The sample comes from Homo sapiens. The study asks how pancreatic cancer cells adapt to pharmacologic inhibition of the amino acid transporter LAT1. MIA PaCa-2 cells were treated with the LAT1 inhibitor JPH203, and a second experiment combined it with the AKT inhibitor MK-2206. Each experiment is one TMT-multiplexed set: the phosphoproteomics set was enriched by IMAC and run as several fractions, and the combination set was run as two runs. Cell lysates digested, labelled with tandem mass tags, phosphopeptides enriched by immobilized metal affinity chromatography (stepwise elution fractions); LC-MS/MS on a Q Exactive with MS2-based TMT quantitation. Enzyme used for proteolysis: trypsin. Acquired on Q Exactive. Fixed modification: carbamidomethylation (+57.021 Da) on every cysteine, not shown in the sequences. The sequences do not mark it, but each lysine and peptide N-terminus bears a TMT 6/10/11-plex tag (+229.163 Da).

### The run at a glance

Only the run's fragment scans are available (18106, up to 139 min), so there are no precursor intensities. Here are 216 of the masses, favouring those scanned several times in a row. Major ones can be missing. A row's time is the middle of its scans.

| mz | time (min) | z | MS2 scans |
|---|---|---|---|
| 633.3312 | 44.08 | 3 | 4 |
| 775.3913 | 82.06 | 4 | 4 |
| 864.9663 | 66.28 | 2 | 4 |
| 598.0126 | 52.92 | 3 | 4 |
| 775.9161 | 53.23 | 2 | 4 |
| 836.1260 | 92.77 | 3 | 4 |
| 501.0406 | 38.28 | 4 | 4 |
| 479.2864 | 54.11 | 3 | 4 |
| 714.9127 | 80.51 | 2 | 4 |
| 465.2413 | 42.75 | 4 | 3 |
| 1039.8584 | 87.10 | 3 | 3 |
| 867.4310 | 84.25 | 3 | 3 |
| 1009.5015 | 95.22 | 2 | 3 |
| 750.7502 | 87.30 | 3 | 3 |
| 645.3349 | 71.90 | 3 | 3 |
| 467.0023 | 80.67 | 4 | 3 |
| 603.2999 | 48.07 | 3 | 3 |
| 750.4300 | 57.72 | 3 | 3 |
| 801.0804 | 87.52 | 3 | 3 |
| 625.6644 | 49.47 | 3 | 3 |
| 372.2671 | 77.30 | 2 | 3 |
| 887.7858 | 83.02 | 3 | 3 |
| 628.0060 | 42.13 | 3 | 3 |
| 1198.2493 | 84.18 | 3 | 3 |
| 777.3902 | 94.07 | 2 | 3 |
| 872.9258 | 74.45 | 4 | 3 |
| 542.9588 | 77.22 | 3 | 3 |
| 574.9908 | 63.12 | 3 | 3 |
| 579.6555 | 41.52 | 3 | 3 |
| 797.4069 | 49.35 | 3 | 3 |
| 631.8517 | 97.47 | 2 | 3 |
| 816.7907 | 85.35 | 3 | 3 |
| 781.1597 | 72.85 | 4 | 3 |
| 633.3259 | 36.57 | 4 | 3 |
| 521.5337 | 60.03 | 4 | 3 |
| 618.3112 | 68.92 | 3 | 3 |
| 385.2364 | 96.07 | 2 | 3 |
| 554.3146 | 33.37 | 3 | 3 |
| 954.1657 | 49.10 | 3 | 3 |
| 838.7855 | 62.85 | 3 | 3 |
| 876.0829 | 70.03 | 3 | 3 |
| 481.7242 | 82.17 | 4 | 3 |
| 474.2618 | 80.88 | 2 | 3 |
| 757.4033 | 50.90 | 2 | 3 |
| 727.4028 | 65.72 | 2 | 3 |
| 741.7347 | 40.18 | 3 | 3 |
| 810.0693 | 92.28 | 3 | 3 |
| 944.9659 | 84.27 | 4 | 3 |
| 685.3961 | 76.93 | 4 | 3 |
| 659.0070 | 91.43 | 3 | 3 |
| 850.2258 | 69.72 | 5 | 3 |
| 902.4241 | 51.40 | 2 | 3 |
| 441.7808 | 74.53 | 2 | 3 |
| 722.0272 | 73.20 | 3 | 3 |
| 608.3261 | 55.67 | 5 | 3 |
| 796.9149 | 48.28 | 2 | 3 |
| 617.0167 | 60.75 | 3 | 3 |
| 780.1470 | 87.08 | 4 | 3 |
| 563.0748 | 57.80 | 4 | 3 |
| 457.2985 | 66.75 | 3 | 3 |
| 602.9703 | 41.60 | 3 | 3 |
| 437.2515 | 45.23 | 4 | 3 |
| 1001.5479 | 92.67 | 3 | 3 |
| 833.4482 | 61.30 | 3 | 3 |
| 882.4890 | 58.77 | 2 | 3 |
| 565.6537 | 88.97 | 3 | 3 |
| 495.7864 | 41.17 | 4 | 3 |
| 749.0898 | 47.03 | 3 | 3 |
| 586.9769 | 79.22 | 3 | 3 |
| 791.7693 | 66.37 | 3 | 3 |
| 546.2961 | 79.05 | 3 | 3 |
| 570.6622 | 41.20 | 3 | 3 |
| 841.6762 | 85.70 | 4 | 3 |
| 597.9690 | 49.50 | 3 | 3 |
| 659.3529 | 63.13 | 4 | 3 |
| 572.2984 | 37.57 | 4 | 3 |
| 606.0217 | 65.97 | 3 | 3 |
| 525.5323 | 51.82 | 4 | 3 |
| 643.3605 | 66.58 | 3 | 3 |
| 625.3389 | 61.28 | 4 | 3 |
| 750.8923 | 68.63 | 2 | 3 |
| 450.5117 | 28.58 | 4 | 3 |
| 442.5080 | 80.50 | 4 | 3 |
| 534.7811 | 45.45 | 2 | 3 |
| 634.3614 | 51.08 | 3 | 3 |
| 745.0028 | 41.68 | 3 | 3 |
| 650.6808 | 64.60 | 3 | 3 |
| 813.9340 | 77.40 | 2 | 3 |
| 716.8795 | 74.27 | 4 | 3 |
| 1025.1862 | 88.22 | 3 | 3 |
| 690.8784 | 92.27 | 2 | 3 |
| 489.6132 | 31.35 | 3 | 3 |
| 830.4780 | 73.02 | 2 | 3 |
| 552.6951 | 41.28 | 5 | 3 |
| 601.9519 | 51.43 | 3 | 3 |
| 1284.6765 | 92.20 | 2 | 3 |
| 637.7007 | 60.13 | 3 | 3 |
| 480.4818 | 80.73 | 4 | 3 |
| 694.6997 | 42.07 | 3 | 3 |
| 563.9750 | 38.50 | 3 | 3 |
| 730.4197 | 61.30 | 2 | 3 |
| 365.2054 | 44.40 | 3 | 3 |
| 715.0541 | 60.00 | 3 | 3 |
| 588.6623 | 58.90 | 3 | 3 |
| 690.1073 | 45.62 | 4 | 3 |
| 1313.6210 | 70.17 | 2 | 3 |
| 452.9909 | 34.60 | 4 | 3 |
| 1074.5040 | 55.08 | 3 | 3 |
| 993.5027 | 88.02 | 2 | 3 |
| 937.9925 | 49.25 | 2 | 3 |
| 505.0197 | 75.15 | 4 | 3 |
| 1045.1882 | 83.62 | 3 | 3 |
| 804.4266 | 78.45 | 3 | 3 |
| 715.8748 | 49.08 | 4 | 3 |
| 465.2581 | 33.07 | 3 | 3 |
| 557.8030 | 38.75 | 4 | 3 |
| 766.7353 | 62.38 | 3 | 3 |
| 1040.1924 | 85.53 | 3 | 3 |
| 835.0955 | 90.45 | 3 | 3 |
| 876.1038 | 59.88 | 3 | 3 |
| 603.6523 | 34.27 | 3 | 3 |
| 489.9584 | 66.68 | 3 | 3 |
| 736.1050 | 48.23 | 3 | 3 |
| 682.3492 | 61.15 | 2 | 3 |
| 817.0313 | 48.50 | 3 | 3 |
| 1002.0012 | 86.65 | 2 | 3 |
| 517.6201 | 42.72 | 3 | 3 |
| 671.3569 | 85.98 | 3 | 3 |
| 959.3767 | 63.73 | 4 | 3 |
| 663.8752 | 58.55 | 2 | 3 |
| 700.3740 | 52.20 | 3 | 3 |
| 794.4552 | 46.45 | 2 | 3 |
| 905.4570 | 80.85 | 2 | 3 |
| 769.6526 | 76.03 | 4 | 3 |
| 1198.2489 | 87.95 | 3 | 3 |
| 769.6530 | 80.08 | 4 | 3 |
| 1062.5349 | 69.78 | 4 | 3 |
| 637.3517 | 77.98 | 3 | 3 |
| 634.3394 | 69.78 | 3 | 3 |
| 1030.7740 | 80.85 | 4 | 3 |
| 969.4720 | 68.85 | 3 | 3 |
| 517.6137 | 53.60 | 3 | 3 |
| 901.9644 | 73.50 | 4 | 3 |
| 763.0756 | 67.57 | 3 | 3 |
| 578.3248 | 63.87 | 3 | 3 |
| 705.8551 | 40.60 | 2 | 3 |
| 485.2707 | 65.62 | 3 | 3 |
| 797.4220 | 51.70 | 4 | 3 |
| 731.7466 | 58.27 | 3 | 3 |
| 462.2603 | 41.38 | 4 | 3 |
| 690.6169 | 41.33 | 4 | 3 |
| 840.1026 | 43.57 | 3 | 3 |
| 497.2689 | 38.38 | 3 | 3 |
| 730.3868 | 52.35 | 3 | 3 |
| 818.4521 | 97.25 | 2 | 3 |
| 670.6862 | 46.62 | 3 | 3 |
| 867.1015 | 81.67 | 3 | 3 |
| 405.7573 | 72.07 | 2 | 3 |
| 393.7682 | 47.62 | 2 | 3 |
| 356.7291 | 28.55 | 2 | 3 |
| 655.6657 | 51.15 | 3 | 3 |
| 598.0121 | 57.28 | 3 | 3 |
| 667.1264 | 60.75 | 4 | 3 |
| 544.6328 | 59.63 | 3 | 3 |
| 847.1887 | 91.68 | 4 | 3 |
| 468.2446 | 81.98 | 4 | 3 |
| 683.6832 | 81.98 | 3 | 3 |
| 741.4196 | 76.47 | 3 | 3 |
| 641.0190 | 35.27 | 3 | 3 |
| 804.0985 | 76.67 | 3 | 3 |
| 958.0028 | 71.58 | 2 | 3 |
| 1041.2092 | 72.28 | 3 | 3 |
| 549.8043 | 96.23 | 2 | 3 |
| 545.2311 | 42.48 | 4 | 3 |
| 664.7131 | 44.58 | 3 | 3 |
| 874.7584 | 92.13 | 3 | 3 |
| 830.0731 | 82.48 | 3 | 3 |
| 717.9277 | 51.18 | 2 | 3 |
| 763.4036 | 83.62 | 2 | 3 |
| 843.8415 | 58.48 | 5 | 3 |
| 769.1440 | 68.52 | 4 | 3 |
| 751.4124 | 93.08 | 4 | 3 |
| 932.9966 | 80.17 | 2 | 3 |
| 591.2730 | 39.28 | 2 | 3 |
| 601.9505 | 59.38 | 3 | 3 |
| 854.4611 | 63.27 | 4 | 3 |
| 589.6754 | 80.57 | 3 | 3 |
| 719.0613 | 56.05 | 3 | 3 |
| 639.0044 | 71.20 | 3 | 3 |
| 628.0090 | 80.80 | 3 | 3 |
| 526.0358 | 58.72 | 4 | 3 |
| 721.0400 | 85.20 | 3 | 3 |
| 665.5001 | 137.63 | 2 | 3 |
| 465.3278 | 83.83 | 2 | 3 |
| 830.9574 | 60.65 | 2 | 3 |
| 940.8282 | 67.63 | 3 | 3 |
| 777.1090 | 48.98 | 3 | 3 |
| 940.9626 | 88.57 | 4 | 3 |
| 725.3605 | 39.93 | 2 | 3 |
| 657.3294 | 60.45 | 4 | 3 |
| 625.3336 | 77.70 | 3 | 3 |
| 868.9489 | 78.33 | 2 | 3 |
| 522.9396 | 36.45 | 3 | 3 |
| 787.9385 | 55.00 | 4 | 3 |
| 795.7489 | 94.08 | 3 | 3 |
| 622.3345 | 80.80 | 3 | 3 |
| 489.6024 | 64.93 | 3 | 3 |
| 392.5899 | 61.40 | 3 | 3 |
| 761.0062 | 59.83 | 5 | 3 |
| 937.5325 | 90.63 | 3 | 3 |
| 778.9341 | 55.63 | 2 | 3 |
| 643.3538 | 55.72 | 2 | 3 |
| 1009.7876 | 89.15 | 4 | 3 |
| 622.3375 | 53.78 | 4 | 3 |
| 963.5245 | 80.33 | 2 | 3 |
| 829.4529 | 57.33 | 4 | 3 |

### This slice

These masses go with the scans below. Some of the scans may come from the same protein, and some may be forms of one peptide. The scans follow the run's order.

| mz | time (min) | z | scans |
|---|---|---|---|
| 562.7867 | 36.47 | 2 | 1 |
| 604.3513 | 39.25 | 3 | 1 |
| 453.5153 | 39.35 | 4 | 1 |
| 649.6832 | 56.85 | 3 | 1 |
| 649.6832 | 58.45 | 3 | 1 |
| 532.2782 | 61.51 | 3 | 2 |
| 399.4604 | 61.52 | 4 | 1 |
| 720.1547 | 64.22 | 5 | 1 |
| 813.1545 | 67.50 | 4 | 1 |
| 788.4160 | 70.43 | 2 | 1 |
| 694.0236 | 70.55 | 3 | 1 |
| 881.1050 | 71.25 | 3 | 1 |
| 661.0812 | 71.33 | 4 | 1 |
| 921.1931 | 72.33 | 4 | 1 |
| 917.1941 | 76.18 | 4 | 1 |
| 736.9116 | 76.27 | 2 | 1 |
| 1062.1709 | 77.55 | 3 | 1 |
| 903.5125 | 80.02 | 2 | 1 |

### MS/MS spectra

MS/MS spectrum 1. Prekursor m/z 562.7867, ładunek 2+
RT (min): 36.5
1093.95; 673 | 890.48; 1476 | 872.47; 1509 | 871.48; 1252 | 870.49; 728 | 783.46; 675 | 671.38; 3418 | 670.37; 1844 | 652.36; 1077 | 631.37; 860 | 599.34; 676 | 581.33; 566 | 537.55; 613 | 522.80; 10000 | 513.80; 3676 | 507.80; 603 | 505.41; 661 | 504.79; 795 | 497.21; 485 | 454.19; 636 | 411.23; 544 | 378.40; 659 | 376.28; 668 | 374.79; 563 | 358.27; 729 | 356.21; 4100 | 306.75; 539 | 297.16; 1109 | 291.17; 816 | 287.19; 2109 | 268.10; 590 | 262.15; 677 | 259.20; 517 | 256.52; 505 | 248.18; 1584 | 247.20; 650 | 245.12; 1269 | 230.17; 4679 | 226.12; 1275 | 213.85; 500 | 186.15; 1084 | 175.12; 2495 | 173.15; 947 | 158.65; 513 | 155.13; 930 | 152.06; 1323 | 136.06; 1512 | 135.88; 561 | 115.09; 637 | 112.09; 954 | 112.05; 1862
Candidates:
- GS(ph)PQAISR [firm]
From: Protein ELYS (AHCTF1, Q8WYP5)
Interpreted peaks:
175.12  y1
262.15  y2
671.38  y6
287.19  b1
454.19  b2
245.12  y2-NH3
356.21  b2-H3PO4
581.33  b4-H3PO4
652.36  b5-H3PO4
259.20  a1
513.80  prec-H3PO4++
297.16  int. PQA
112.09  imm R-NH3
230.17  intact tag

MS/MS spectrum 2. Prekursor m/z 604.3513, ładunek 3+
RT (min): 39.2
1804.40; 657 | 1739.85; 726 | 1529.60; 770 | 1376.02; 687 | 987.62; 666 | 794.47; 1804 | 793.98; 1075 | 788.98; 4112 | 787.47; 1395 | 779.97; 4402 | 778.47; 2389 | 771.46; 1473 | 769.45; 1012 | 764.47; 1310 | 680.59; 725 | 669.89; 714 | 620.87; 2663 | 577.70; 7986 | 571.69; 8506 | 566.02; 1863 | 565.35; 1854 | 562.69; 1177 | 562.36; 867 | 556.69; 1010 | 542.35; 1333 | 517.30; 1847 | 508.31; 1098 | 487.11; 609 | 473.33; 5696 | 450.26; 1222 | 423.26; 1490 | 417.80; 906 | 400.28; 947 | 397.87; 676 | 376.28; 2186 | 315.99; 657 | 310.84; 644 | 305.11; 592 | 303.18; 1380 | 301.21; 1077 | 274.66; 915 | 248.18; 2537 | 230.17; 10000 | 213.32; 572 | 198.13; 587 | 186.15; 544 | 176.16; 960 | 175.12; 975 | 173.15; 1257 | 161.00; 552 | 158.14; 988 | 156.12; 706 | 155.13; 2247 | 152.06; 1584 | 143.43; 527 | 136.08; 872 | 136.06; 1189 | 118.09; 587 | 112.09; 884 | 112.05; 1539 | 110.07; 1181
Candidates:
- AVKEERS(ph)PK [firm]
From: Protein ELYS (AHCTF1, Q8WYP5)
Interpreted peaks:
376.28  y1
473.33  y2
301.21  b1
400.28  b2
508.31  b5++
542.35  y3-H3PO4
620.87  b7-H3PO4++
571.69  prec-H3PO4+++
112.09  imm R-NH3
230.17  intact tag

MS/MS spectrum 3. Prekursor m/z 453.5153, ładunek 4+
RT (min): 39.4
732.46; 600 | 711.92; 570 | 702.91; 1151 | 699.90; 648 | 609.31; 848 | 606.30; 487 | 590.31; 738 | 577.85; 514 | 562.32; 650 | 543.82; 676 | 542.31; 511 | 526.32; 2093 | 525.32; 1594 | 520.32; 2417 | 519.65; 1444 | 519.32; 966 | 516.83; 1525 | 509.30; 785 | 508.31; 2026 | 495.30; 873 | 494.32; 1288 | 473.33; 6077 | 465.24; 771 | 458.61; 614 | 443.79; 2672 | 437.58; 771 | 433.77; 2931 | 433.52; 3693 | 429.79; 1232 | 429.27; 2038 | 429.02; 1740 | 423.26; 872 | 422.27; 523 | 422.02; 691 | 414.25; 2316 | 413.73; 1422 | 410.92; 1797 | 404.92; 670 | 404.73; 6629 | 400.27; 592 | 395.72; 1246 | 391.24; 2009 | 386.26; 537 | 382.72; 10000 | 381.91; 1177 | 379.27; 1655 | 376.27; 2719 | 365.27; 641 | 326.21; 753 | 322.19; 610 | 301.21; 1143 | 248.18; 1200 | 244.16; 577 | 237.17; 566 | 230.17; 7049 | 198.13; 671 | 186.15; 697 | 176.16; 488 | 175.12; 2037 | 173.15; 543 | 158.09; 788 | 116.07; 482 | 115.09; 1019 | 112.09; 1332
Same neutral mass as scan 2, at another charge and at about the same time. The peaks in common include scan 2's b1, b2, b5++, y1 and y2.
Candidates:
- AVKEERS(ph)PK [firm]
From: Protein ELYS (AHCTF1, Q8WYP5)
Interpreted peaks:
376.27  y1
473.33  y2
237.17  y2++
301.21  b1
400.27  b2
379.27  b3++
443.79  b4++
508.31  b5++
391.24  b6+++
414.25  y5-H3PO4++
577.85  b6-NH3++
429.02  prec-H3PO4++++
112.09  imm R-NH3
230.17  intact tag
429.27  prec-H3PO4++++ iso1

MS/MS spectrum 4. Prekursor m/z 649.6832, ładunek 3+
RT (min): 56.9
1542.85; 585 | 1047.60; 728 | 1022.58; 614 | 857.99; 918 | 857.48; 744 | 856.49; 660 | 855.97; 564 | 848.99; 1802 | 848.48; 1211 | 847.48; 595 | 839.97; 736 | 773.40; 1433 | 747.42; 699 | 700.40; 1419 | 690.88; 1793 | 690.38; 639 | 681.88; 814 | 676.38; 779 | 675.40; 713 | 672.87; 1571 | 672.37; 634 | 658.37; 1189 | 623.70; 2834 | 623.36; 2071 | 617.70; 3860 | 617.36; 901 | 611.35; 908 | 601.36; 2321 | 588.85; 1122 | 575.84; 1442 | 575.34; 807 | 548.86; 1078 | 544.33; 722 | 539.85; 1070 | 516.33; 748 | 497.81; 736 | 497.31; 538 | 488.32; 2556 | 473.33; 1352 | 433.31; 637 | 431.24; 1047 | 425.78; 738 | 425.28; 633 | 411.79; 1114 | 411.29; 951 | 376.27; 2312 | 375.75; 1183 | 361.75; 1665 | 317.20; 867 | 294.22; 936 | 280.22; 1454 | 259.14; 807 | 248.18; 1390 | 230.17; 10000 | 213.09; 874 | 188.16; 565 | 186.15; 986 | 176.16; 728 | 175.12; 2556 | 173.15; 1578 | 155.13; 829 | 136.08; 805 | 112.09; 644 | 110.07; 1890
Candidates:
- KYVSGSS(ph)PDLVTR [fair]
- KYVSGS(ph)SPDLVTR [speculative]
Same sequence; the site is what is uncertain.
From: Tyrosine-protein phosphatase non-receptor type 14 (PTPN14, Q15678)
Interpreted peaks for the leading candidate:
175.12  y1
488.32  y4
700.40  y6
294.22  b1++
375.75  b2++
425.28  b3++
497.31  b5++
259.14  y2-NH3
575.34  b7-H3PO4++
112.09  imm R-NH3
136.08  imm Y
230.17  intact tag

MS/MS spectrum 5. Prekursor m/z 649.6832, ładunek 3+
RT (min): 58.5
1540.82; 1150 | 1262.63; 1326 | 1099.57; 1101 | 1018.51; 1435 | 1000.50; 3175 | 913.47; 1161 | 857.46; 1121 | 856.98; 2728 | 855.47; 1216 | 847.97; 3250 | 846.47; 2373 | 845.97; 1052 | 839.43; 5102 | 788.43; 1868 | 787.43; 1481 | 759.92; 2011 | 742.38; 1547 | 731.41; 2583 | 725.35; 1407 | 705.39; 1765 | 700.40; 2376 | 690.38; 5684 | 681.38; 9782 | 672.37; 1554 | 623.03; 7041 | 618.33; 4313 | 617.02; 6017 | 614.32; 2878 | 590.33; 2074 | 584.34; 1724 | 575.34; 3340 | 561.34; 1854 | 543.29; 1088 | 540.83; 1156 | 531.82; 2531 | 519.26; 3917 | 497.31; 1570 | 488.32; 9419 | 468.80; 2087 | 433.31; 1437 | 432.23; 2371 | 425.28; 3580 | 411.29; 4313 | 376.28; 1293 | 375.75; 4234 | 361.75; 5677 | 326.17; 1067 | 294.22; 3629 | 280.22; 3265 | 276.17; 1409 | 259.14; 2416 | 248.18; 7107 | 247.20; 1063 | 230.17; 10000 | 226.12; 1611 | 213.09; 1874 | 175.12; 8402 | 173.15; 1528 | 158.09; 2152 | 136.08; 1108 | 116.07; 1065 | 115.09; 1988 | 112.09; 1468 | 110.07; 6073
Candidates:
- KYVSGS(ph)SPDLVTR [good]
- KYVSGSS(ph)PDLVTR [speculative]
Same sequence; the site is what is uncertain.
From: Tyrosine-protein phosphatase non-receptor type 14 (PTPN14, Q15678)
Interpreted peaks for the leading candidate:
175.12  y1
276.17  y2
488.32  y4
700.40  y6
787.43  y7
294.22  b1++
375.75  b2++
425.28  b3++
468.80  b4++
497.31  b5++
158.09  y1-NH3
259.14  y2-NH3
913.47  y9-H3PO4
1000.50  y10-H3PO4
1099.57  y11-H3PO4
1262.63  y12-H3PO4
531.82  b6-H3PO4++
575.34  b7-H3PO4++
681.38  b9-H3PO4++
617.02  prec-H3PO4+++
326.17  int. PDL
112.09  imm R-NH3
136.08  imm Y
230.17  intact tag

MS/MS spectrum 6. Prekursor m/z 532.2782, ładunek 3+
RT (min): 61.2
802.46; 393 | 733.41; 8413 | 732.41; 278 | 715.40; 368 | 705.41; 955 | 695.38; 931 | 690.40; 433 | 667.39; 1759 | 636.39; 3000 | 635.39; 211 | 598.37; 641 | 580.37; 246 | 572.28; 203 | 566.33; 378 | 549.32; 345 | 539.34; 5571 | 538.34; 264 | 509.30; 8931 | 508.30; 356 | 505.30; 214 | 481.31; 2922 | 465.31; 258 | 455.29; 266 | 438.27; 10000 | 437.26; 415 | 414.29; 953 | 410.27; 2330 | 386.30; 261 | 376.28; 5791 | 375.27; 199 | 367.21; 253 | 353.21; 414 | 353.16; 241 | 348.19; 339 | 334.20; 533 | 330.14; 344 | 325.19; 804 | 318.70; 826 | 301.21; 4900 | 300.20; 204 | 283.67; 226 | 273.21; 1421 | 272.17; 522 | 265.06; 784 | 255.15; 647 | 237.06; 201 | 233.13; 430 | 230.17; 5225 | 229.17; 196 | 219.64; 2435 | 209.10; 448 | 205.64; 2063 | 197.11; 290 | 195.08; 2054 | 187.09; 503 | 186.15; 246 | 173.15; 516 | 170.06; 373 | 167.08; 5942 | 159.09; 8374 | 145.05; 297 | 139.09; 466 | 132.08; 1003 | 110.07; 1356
Candidates:
- AHAWPS(ph)PYK [firm]
From: Retinoic acid-induced protein 3 (GPRC5A, Q8NFJ5)
Interpreted peaks:
376.28  y1
539.34  y2
636.39  y3
318.70  y3++
301.21  b1
438.27  b2
219.64  b2++
509.30  b3
255.15  b3++
695.38  b4
348.19  b4++
705.41  y4-H3PO4
353.21  y4-H3PO4++
802.46  y5-H3PO4
273.21  a1
410.27  a2
481.31  a3
667.39  a4
209.10  int. HA
237.06  int. PS(ph)-CO
265.06  int. PS(ph)
110.07  imm H
159.09  imm W
230.17  intact tag

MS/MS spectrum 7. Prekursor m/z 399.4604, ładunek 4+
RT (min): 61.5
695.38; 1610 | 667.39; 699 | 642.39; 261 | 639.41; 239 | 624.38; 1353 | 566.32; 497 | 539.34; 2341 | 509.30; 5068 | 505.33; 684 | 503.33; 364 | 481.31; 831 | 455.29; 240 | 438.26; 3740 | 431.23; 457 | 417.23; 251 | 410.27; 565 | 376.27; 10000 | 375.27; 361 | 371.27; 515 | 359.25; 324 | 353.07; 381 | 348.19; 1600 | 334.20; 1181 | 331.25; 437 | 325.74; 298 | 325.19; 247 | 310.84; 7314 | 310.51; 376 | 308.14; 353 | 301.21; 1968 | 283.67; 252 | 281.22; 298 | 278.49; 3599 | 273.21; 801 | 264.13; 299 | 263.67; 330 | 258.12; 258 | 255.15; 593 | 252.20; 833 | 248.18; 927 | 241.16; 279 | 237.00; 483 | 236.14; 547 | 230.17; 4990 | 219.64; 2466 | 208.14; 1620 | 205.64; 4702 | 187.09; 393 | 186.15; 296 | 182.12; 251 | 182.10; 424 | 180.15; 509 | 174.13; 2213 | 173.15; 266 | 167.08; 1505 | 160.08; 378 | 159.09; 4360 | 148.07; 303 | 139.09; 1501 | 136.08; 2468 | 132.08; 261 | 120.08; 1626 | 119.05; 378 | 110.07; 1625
Same neutral mass as scan 6, at another charge and at about the same time. Recurring here: that scan's b2, b2++, b3, b3++, b4, b4++, y1 and y2.
Candidates:
- AHAWPS(ph)PYK [firm]
From: Retinoic acid-induced protein 3 (GPRC5A, Q8NFJ5)
Interpreted peaks:
376.27  y1
539.34  y2
301.21  b1
438.26  b2
219.64  b2++
509.30  b3
255.15  b3++
695.38  b4
348.19  b4++
359.25  y1-NH3
431.23  b6-H3PO4++
273.21  a1
410.27  a2
481.31  a3
667.39  a4
258.12  int. AW
110.07  imm H
136.08  imm Y
159.09  imm W
230.17  intact tag

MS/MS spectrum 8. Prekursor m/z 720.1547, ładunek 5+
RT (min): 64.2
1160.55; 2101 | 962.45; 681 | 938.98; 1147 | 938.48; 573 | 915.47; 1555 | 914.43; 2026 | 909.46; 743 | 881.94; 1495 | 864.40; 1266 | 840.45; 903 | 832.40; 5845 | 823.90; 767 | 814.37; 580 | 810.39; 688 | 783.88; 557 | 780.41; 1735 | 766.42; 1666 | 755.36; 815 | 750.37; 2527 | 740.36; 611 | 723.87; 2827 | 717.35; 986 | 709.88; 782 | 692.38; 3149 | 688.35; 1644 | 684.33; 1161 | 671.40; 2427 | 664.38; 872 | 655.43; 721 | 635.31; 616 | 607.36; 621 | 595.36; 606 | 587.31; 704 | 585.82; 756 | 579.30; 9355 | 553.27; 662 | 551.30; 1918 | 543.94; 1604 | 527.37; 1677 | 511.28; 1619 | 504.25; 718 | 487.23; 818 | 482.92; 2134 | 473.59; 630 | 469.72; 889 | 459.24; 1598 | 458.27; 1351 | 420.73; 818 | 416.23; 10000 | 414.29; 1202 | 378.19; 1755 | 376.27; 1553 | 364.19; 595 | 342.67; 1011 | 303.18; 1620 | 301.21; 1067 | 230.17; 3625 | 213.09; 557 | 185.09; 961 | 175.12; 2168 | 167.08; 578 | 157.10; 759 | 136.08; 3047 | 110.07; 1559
Candidates:
- ADYIPS(ph)HRHSAIIVPSYRPTPDYETVM(ox)R [tentative]
- ADYIPSHRHS(ph)AIIVPSYRPTPDYETVM(ox)R [speculative]
Same sequence; the site is what is uncertain.
From: Tyrosine-protein phosphatase non-receptor type 14 (PTPN14, Q15678)
Interpreted peaks for the leading candidate:
175.12  y1
814.37  y6
864.40  y14++
301.21  b1
416.23  b2
579.30  b3
692.38  b4
553.27  b12+++
458.27  y4-CH4SO
504.25  y4-H2O
587.31  y5-CH4SO
750.37  y6-CH4SO
962.45  y8-CH4SO
1160.55  y10-CH4SO
832.40  y14-CH4SO++
688.35  b10-H3PO4++
723.87  b11-H3PO4++
780.41  b12-H3PO4++
551.30  a3
664.38  a4
157.10  int. PS-CO
167.08  int. PS-H2O
185.09  int. PS
213.09  int. PD
110.07  imm H
136.08  imm Y
230.17  intact tag

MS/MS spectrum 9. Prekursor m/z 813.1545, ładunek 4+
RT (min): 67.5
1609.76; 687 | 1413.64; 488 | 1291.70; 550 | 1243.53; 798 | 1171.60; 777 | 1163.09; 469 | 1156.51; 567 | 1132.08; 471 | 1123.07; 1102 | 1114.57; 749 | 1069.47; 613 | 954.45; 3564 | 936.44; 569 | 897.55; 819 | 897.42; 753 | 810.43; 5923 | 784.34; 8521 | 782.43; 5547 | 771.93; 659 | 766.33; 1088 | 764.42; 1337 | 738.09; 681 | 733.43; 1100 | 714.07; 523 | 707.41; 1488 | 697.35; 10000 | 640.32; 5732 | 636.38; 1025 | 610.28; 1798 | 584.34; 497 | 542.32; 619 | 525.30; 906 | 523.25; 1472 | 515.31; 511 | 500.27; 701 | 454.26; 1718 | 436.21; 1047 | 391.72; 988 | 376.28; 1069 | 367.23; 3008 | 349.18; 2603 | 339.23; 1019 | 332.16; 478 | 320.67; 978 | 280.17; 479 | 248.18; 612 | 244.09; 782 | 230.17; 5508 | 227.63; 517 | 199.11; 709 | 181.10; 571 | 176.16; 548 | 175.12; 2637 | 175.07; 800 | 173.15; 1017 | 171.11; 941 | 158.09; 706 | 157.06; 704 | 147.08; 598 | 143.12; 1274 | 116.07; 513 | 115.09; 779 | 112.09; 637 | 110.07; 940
Candidates:
- HSADGIPPTVLRS(ph)PVGLSSDGISSSSSSSR [fair]
- HSADGIPPT(ph)VLRSPVGLSSDGISSSSSSSR [speculative]
Same sequence; the site is what is uncertain.
From: Cyclin-T2 (CCNT2, O60583)
Interpreted peaks for the leading candidate:
175.12  y1
436.21  y4
523.25  y5
610.28  y6
784.34  y8
897.42  y9
954.45  y10
1069.47  y11
1156.51  y12
1243.53  y13
1413.64  y15
1609.76  y17
367.23  b1
454.26  b2
227.63  b2++
525.30  b3
640.32  b4
320.67  b4++
697.35  b5
810.43  b6
158.09  y1-NH3
332.16  y3-NH3
766.33  y8-H2O
936.44  y10-H2O
1123.07  y23-H3PO4++
1171.60  y24-H3PO4++
771.93  b13-H3PO4++
339.23  a1
782.43  a6
143.12  int. GI-CO
147.08  int. SS-CO
157.06  int. SS-H2O
171.11  int. GI
175.07  int. SS
181.10  int. PT-H2O
199.11  int. PT
244.09  int. ADG
110.07  imm H
112.09  imm R-NH3
230.17  intact tag

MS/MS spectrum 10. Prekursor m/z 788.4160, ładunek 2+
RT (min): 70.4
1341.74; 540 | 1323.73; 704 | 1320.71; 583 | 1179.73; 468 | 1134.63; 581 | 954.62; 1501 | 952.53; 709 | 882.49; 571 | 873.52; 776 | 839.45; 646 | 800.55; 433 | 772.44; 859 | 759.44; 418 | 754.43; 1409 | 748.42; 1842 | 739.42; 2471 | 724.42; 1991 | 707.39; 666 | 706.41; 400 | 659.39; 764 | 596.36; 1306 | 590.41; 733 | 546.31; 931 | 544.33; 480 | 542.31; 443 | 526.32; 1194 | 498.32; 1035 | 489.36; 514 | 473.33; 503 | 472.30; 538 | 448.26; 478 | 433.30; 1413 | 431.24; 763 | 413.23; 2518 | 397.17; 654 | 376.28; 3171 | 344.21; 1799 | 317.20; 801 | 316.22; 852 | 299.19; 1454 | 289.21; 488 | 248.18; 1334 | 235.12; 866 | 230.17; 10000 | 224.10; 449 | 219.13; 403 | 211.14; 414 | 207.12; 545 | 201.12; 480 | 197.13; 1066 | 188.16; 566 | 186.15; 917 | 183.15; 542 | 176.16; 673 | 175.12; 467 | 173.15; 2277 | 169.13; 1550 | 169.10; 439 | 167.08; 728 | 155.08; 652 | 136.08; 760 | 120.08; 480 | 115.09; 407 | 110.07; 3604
Candidates:
- NS(ph)ILDQYGK [firm]
From: Protein ELYS (AHCTF1, Q8WYP5)
Interpreted peaks:
376.28  y1
433.30  y2
596.36  y3
724.42  y4
839.45  y5
952.53  y6
344.21  b1
706.41  y4-H2O
707.39  y4-NH3
1134.63  y8-H3PO4
413.23  b2-H3PO4
526.32  b3-H3PO4
754.43  b5-H3PO4
882.49  b6-H3PO4
316.22  a1
739.42  prec-H3PO4++
136.08  imm Y
230.17  intact tag

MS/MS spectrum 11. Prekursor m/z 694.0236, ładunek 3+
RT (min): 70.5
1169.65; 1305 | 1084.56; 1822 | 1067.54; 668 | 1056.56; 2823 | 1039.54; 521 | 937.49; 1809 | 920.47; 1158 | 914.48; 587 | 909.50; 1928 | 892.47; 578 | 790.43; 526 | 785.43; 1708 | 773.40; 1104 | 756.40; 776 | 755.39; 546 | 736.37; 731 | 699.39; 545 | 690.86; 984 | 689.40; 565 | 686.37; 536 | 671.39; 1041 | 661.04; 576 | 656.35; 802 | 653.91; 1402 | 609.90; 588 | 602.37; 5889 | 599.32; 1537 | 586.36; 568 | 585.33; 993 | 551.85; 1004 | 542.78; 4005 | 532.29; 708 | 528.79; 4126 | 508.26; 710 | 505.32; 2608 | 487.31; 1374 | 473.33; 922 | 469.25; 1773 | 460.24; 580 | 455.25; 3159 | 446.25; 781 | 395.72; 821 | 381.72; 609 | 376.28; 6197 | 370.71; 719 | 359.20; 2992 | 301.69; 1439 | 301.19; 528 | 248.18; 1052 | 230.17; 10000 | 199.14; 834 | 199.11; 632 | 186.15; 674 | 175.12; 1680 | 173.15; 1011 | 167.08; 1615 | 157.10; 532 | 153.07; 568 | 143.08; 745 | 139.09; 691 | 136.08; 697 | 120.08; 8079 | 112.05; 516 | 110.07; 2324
Candidates:
- DRTTSFFLNS(ph)PEK [firm]
From: Protein ELYS (AHCTF1, Q8WYP5)
Interpreted peaks:
376.28  y1
505.32  y2
602.37  y3
301.69  y3++
790.43  b5
395.72  b5++
937.49  b6
469.25  b6++
1084.56  b7
542.78  b7++
599.32  b8++
656.35  b9++
487.31  y2-H2O
671.39  y4-H3PO4
785.43  y5-H3PO4
686.37  b4-NH3
773.40  b5-NH3
920.47  b6-NH3
460.24  b6-H2O++
1067.54  b7-NH3
690.86  b10-H3PO4++
909.50  a6
1056.56  a7
359.20  int. RTT
120.08  imm F
230.17  intact tag

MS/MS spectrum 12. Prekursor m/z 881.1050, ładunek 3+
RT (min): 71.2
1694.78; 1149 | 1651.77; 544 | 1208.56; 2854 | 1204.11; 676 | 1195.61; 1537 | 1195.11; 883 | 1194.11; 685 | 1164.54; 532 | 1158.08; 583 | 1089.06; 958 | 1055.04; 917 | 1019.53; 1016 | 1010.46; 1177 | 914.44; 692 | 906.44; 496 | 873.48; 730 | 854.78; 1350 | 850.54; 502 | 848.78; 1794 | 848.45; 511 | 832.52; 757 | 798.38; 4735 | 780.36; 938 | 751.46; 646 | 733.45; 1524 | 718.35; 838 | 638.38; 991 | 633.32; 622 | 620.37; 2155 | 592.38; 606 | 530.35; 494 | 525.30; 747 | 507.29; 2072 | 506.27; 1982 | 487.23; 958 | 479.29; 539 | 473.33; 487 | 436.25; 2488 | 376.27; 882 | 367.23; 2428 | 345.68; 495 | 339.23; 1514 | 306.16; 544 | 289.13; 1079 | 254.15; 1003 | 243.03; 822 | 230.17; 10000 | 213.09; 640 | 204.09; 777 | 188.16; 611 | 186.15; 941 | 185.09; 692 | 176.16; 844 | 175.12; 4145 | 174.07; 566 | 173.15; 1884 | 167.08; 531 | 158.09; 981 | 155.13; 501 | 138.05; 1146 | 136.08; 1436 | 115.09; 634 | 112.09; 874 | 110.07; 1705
Candidates:
- HSAIIVPS(ph)YRPTPDYETVMR [tentative]
- HS(ph)AIIVPSYRPTPDYETVMR [speculative]
Same sequence; the site is what is uncertain.
From: Tyrosine-protein phosphatase non-receptor type 14 (PTPN14, Q15678)
Interpreted peaks for the leading candidate:
175.12  y1
306.16  y2
506.27  y4
798.38  y6
1010.46  y8
1208.56  y10
367.23  b1
525.30  b3
638.38  b4
751.46  b5
850.54  b6
158.09  y1-NH3
289.13  y2-NH3
1089.06  y19-H3PO4++
436.25  b2-H2O
507.29  b3-H2O
254.15  b3-H2O++
620.37  b4-H2O
733.45  b5-H2O
832.52  b6-H2O
873.48  b14-H3PO4++
1019.53  b16-H3PO4++
339.23  a1
848.45  prec-H3PO4+++
185.09  int. PD-CO
213.09  int. PD
110.07  imm H
112.09  imm R-NH3
136.08  imm Y
230.17  intact tag

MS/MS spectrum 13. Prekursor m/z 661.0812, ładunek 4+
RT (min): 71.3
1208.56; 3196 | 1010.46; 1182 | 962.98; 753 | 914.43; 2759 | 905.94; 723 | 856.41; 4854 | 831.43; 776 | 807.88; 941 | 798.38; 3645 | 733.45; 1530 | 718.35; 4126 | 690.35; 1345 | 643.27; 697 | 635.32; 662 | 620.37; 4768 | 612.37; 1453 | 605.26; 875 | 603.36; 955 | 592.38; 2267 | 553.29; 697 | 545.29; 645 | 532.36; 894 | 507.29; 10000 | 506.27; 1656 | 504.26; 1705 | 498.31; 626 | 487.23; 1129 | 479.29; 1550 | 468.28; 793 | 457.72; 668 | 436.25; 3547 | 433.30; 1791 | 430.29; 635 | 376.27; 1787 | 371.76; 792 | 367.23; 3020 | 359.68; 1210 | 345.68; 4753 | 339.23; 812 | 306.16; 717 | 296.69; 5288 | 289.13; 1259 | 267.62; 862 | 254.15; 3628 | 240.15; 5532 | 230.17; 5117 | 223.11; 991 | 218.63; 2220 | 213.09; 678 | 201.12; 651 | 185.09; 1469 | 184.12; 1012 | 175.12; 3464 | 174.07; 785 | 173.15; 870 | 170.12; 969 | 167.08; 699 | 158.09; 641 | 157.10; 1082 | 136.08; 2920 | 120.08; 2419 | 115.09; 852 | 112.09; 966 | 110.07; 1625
Candidates:
- HS(ph)AIIVPSYRPTPDYETVMR [firm]
From: Tyrosine-protein phosphatase non-receptor type 14 (PTPN14, Q15678)
Interpreted peaks:
175.12  y1
306.16  y2
506.27  y4
635.32  y5
798.38  y6
1010.46  y8
1208.56  y10
807.88  y13++
856.41  y14++
905.94  y15++
367.23  b1
184.12  b1++
267.62  b2++
605.26  b3
718.35  b4
359.68  b4++
831.43  b5
158.09  y1-NH3
289.13  y2-NH3
436.25  b2-H3PO4
218.63  b2-H3PO4++
507.29  b3-H3PO4
254.15  b3-H3PO4++
620.37  b4-H3PO4
733.45  b5-H3PO4
339.23  a1
690.35  a4
157.10  int. PS-CO
167.08  int. PS-H2O
185.09  int. PS
201.12  int. TV
213.09  int. PD
504.26  int. PSYR
110.07  imm H
112.09  imm R-NH3
136.08  imm Y
230.17  intact tag

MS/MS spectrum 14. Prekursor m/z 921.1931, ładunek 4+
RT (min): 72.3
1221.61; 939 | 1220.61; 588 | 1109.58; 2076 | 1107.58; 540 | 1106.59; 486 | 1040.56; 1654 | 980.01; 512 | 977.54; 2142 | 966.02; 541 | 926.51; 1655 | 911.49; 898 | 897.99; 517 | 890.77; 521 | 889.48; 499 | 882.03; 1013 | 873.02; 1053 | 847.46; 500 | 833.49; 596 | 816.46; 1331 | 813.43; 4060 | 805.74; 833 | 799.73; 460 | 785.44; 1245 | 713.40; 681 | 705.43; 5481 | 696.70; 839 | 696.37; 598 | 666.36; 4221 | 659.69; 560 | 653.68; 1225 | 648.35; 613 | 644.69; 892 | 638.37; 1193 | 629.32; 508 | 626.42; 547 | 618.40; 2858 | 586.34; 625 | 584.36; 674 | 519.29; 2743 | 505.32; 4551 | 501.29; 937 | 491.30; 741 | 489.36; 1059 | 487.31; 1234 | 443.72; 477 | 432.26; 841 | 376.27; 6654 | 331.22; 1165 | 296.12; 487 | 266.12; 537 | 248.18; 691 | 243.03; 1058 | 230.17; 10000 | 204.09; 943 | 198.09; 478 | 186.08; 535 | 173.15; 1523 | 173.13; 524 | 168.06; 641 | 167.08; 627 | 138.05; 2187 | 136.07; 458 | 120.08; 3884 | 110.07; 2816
Candidates:
- TTSFFLNS(ph)PEKEHQEM(ox)DEGSQSLEK [firm]
From: Protein ELYS (AHCTF1, Q8WYP5)
Interpreted peaks:
376.27  y1
505.32  y2
618.40  y3
705.43  y4
833.49  y5
977.54  y7
1106.59  y8
1221.61  y9
331.22  b1
432.26  b2
519.29  b3
666.36  b4
813.43  b5
926.51  b6
1040.56  b7
487.31  y2-H2O
816.46  y5-NH3
501.29  b3-H2O
648.35  b4-H2O
1109.58  b8-H3PO4
911.49  b12-H3PO4++
980.01  b13-H3PO4++
491.30  a3
638.37  a4
785.44  a5
266.12  int. HQ
584.36  int. PEK
713.40  int. PEKE
110.07  imm H
120.08  imm F
230.17  intact tag
1107.58  y8 iso1

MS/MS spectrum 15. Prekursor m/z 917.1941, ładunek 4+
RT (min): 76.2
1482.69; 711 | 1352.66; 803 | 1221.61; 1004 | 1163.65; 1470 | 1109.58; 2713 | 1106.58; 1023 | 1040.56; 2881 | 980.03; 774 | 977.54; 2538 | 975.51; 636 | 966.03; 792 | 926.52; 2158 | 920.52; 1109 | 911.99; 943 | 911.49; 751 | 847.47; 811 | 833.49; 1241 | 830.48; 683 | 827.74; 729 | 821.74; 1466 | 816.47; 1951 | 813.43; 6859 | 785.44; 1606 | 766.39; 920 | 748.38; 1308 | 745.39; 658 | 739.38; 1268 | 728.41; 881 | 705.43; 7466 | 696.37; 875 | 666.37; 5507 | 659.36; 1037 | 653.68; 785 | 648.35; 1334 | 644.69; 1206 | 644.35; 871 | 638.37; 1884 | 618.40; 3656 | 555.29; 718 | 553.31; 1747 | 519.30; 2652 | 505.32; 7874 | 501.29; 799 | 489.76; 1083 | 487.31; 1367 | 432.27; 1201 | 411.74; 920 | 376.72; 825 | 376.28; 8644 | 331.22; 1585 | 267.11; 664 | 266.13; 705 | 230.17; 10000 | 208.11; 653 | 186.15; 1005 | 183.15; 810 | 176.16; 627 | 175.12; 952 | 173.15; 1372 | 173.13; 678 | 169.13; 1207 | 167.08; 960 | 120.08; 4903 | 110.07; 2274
Against scan 14, the neutral mass is about 16.00 Da lighter. Shared peaks include scan 14's y1, y2, y3, y4, y5, y7, y8 and y9.
Candidates:
- TTSFFLNS(ph)PEKEHQEMDEGSQSLEK [firm]
From: Protein ELYS (AHCTF1, Q8WYP5)
Interpreted peaks:
376.28  y1
505.32  y2
618.40  y3
705.43  y4
833.49  y5
920.52  y6
977.54  y7
1106.58  y8
1221.61  y9
1352.66  y10
331.22  b1
432.27  b2
519.30  b3
666.37  b4
813.43  b5
926.52  b6
1040.56  b7
487.31  y2-H2O
816.47  y5-NH3
501.29  b3-H2O
648.35  b4-H2O
1109.58  b8-H3PO4
911.49  b12-H3PO4++
980.03  b13-H3PO4++
638.37  a4
785.44  a5
266.13  int. HQ
267.11  int. EH
110.07  imm H
120.08  imm F
230.17  intact tag
911.99  b12-H3PO4++ iso1

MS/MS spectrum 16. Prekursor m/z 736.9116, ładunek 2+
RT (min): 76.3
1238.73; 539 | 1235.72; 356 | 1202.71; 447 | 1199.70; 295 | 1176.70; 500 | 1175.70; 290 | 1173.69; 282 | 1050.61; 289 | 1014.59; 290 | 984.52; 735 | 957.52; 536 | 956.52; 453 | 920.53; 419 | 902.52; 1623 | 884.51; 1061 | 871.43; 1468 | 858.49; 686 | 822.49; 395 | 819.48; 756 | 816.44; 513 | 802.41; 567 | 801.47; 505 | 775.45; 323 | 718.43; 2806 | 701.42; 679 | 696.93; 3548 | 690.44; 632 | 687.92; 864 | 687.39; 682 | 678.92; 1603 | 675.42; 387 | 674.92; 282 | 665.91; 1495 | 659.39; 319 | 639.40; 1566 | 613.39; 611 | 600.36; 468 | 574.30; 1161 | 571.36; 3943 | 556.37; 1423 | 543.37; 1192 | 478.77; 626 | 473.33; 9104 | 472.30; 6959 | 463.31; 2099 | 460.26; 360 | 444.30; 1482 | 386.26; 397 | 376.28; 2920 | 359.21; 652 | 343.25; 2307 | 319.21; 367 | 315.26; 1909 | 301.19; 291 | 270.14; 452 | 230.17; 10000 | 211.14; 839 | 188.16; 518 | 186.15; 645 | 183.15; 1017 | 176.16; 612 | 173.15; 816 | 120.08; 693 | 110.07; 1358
Candidates:
- LEVFTT(ph)PK [firm]
From: Protein ELYS (AHCTF1, Q8WYP5)
Interpreted peaks:
376.28  y1
473.33  y2
343.25  b1
472.30  b2
571.36  b3
718.43  b4
819.48  b5
556.37  y3-H3PO4
801.47  b5-H2O
902.52  b6-H3PO4
315.26  a1
444.30  a2
543.37  a3
690.44  a4
687.92  prec-H3PO4++
120.08  imm F
230.17  intact tag

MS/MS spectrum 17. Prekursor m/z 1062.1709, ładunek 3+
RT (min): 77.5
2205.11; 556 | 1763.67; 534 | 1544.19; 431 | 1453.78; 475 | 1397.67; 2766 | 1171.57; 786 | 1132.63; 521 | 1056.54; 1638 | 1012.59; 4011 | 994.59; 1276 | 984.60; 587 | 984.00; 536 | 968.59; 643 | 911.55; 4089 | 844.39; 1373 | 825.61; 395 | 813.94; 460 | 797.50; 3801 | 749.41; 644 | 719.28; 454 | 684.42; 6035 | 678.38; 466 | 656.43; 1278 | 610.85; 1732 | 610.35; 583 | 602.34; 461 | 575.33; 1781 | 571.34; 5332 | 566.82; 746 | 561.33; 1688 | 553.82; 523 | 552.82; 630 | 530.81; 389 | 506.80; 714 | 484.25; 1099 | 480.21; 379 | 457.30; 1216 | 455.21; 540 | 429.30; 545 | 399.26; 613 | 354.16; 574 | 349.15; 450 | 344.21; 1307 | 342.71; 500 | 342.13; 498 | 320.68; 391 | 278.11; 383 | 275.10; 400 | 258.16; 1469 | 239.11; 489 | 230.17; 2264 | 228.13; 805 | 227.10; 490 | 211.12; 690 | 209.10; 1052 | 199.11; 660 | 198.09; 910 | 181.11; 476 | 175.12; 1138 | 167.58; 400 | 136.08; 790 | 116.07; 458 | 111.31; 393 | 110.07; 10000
Candidates:
- NLNIINTHAYNQPEDLVYS(ph)QPEM(ox)R [fair]
- NLNIINTHAYNQPEDLVY(ph)SQPEM(ox)R [speculative]
Same sequence; the site is what is uncertain.
From: Tyrosine-protein phosphatase non-receptor type 14 (PTPN14, Q15678)
Interpreted peaks for the leading candidate:
175.12  y1
344.21  b1
457.30  b2
571.34  b3
684.42  b4
797.50  b5
911.55  b6
1012.59  b7
575.33  b8++
610.85  b9++
749.41  b11++
984.00  b15++
258.16  y2-CH4SO
484.25  y4-CH4SO
994.59  b7-H2O
1132.63  b8-NH3
602.34  b9-NH3++
429.30  a2
656.43  a4
984.60  a7
181.11  int. HA-CO
199.11  int. PE-CO
209.10  int. HA
211.12  int. TH-CO
227.10  int. PE
228.13  int. LN
239.11  int. TH
278.11  int. YN
342.13  int. PED
349.15  int. AYN
455.21  int. PEDL
110.07  imm H
136.08  imm Y
230.17  intact tag

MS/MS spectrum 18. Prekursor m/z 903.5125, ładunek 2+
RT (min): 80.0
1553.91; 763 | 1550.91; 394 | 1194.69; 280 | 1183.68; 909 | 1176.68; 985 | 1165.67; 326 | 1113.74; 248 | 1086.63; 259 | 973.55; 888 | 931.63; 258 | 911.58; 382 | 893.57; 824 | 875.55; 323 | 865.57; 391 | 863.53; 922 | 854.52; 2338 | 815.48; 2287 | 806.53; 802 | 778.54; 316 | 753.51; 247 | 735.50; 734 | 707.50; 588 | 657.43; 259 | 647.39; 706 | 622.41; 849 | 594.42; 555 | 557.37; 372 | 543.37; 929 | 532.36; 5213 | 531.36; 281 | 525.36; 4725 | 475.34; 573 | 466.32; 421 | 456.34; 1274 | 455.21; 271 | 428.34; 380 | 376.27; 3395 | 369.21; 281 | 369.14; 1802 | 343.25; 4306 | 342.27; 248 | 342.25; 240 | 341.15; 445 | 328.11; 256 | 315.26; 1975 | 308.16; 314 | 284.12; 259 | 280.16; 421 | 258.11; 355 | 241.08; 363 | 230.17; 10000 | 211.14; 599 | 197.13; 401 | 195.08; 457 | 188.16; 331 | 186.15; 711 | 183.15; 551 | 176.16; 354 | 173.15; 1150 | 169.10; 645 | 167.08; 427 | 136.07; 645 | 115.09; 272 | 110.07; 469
Candidates:
- LIS(ph)PLASPADGVK [firm]
From: Protein ELYS (AHCTF1, Q8WYP5)
Interpreted peaks:
376.27  y1
475.34  y2
532.36  y3
647.39  y4
815.48  y6
973.55  y8
1086.63  y9
1183.68  y10
343.25  b1
456.34  b2
1165.67  y10-H2O
525.36  b3-H3PO4
622.41  b4-H3PO4
735.50  b5-H3PO4
806.53  b6-H3PO4
893.57  b7-H3PO4
1176.68  b10-H3PO4
315.26  a1
428.34  a2
854.52  prec-H3PO4++
169.10  int. PA
183.15  int. PL-CO
211.14  int. PL
284.12  int. PAD
341.15  int. PADG
369.21  int. PLAS
230.17  intact tag

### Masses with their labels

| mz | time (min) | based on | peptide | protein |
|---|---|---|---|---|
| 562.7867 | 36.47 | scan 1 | GS(ph)PQAISR | AHCTF1 |
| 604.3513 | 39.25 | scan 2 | AVKEERS(ph)PK | AHCTF1 |
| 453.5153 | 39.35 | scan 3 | AVKEERS(ph)PK | AHCTF1 |
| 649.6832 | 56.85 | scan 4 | KYVSGSS(ph)PDLVTR (site uncertain) | PTPN14 |
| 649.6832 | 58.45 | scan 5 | KYVSGS(ph)SPDLVTR (site uncertain) | PTPN14 |
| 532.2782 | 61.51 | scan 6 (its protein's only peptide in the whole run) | AHAWPS(ph)PYK | GPRC5A (rests on one peptide) |
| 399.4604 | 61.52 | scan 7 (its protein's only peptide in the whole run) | AHAWPS(ph)PYK | GPRC5A (rests on one peptide) |
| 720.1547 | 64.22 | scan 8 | ADYIPS(ph)HRHSAIIVPSYRPTPDYETVM(ox)R (site uncertain) | PTPN14 |
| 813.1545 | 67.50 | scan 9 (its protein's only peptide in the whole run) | HSADGIPPTVLRS(ph)PVGLSSDGISSSSSSSR (site uncertain) | CCNT2 (rests on one peptide) |
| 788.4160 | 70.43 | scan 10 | NS(ph)ILDQYGK | AHCTF1 |
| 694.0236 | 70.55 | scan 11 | DRTTSFFLNS(ph)PEK | AHCTF1 |
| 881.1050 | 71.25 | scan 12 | HSAIIVPS(ph)YRPTPDYETVMR (site uncertain) | PTPN14 |
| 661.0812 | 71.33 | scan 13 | HS(ph)AIIVPSYRPTPDYETVMR | PTPN14 |
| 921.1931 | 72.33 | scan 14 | TTSFFLNS(ph)PEKEHQEM(ox)DEGSQSLEK | AHCTF1 |
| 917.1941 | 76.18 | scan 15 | TTSFFLNS(ph)PEKEHQEMDEGSQSLEK | AHCTF1 |
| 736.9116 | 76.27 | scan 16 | LEVFTT(ph)PK | AHCTF1 |
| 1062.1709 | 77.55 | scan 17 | NLNIINTHAYNQPEDLVYS(ph)QPEM(ox)R (site uncertain) | PTPN14 |
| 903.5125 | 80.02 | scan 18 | LIS(ph)PLASPADGVK | AHCTF1 |

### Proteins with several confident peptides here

- Scans 1, 2, 3, 10, 11, 14, 15, 16 and 18: 7 peptides of Protein ELYS (AHCTF1, Q8WYP5). These scans cover residues 994-1002, 1159-1166, 1252-1259, 1274-1300, 1990-1998 and 2220-2232 of its 2266 residues.
- Scans 4, 5, 8, 12, 13 and 17: 4 peptides of Tyrosine-protein phosphatase non-receptor type 14 (PTPN14, Q15678). These scans cover residues 423-450, 468-491 and 588-600 of its 1187 residues.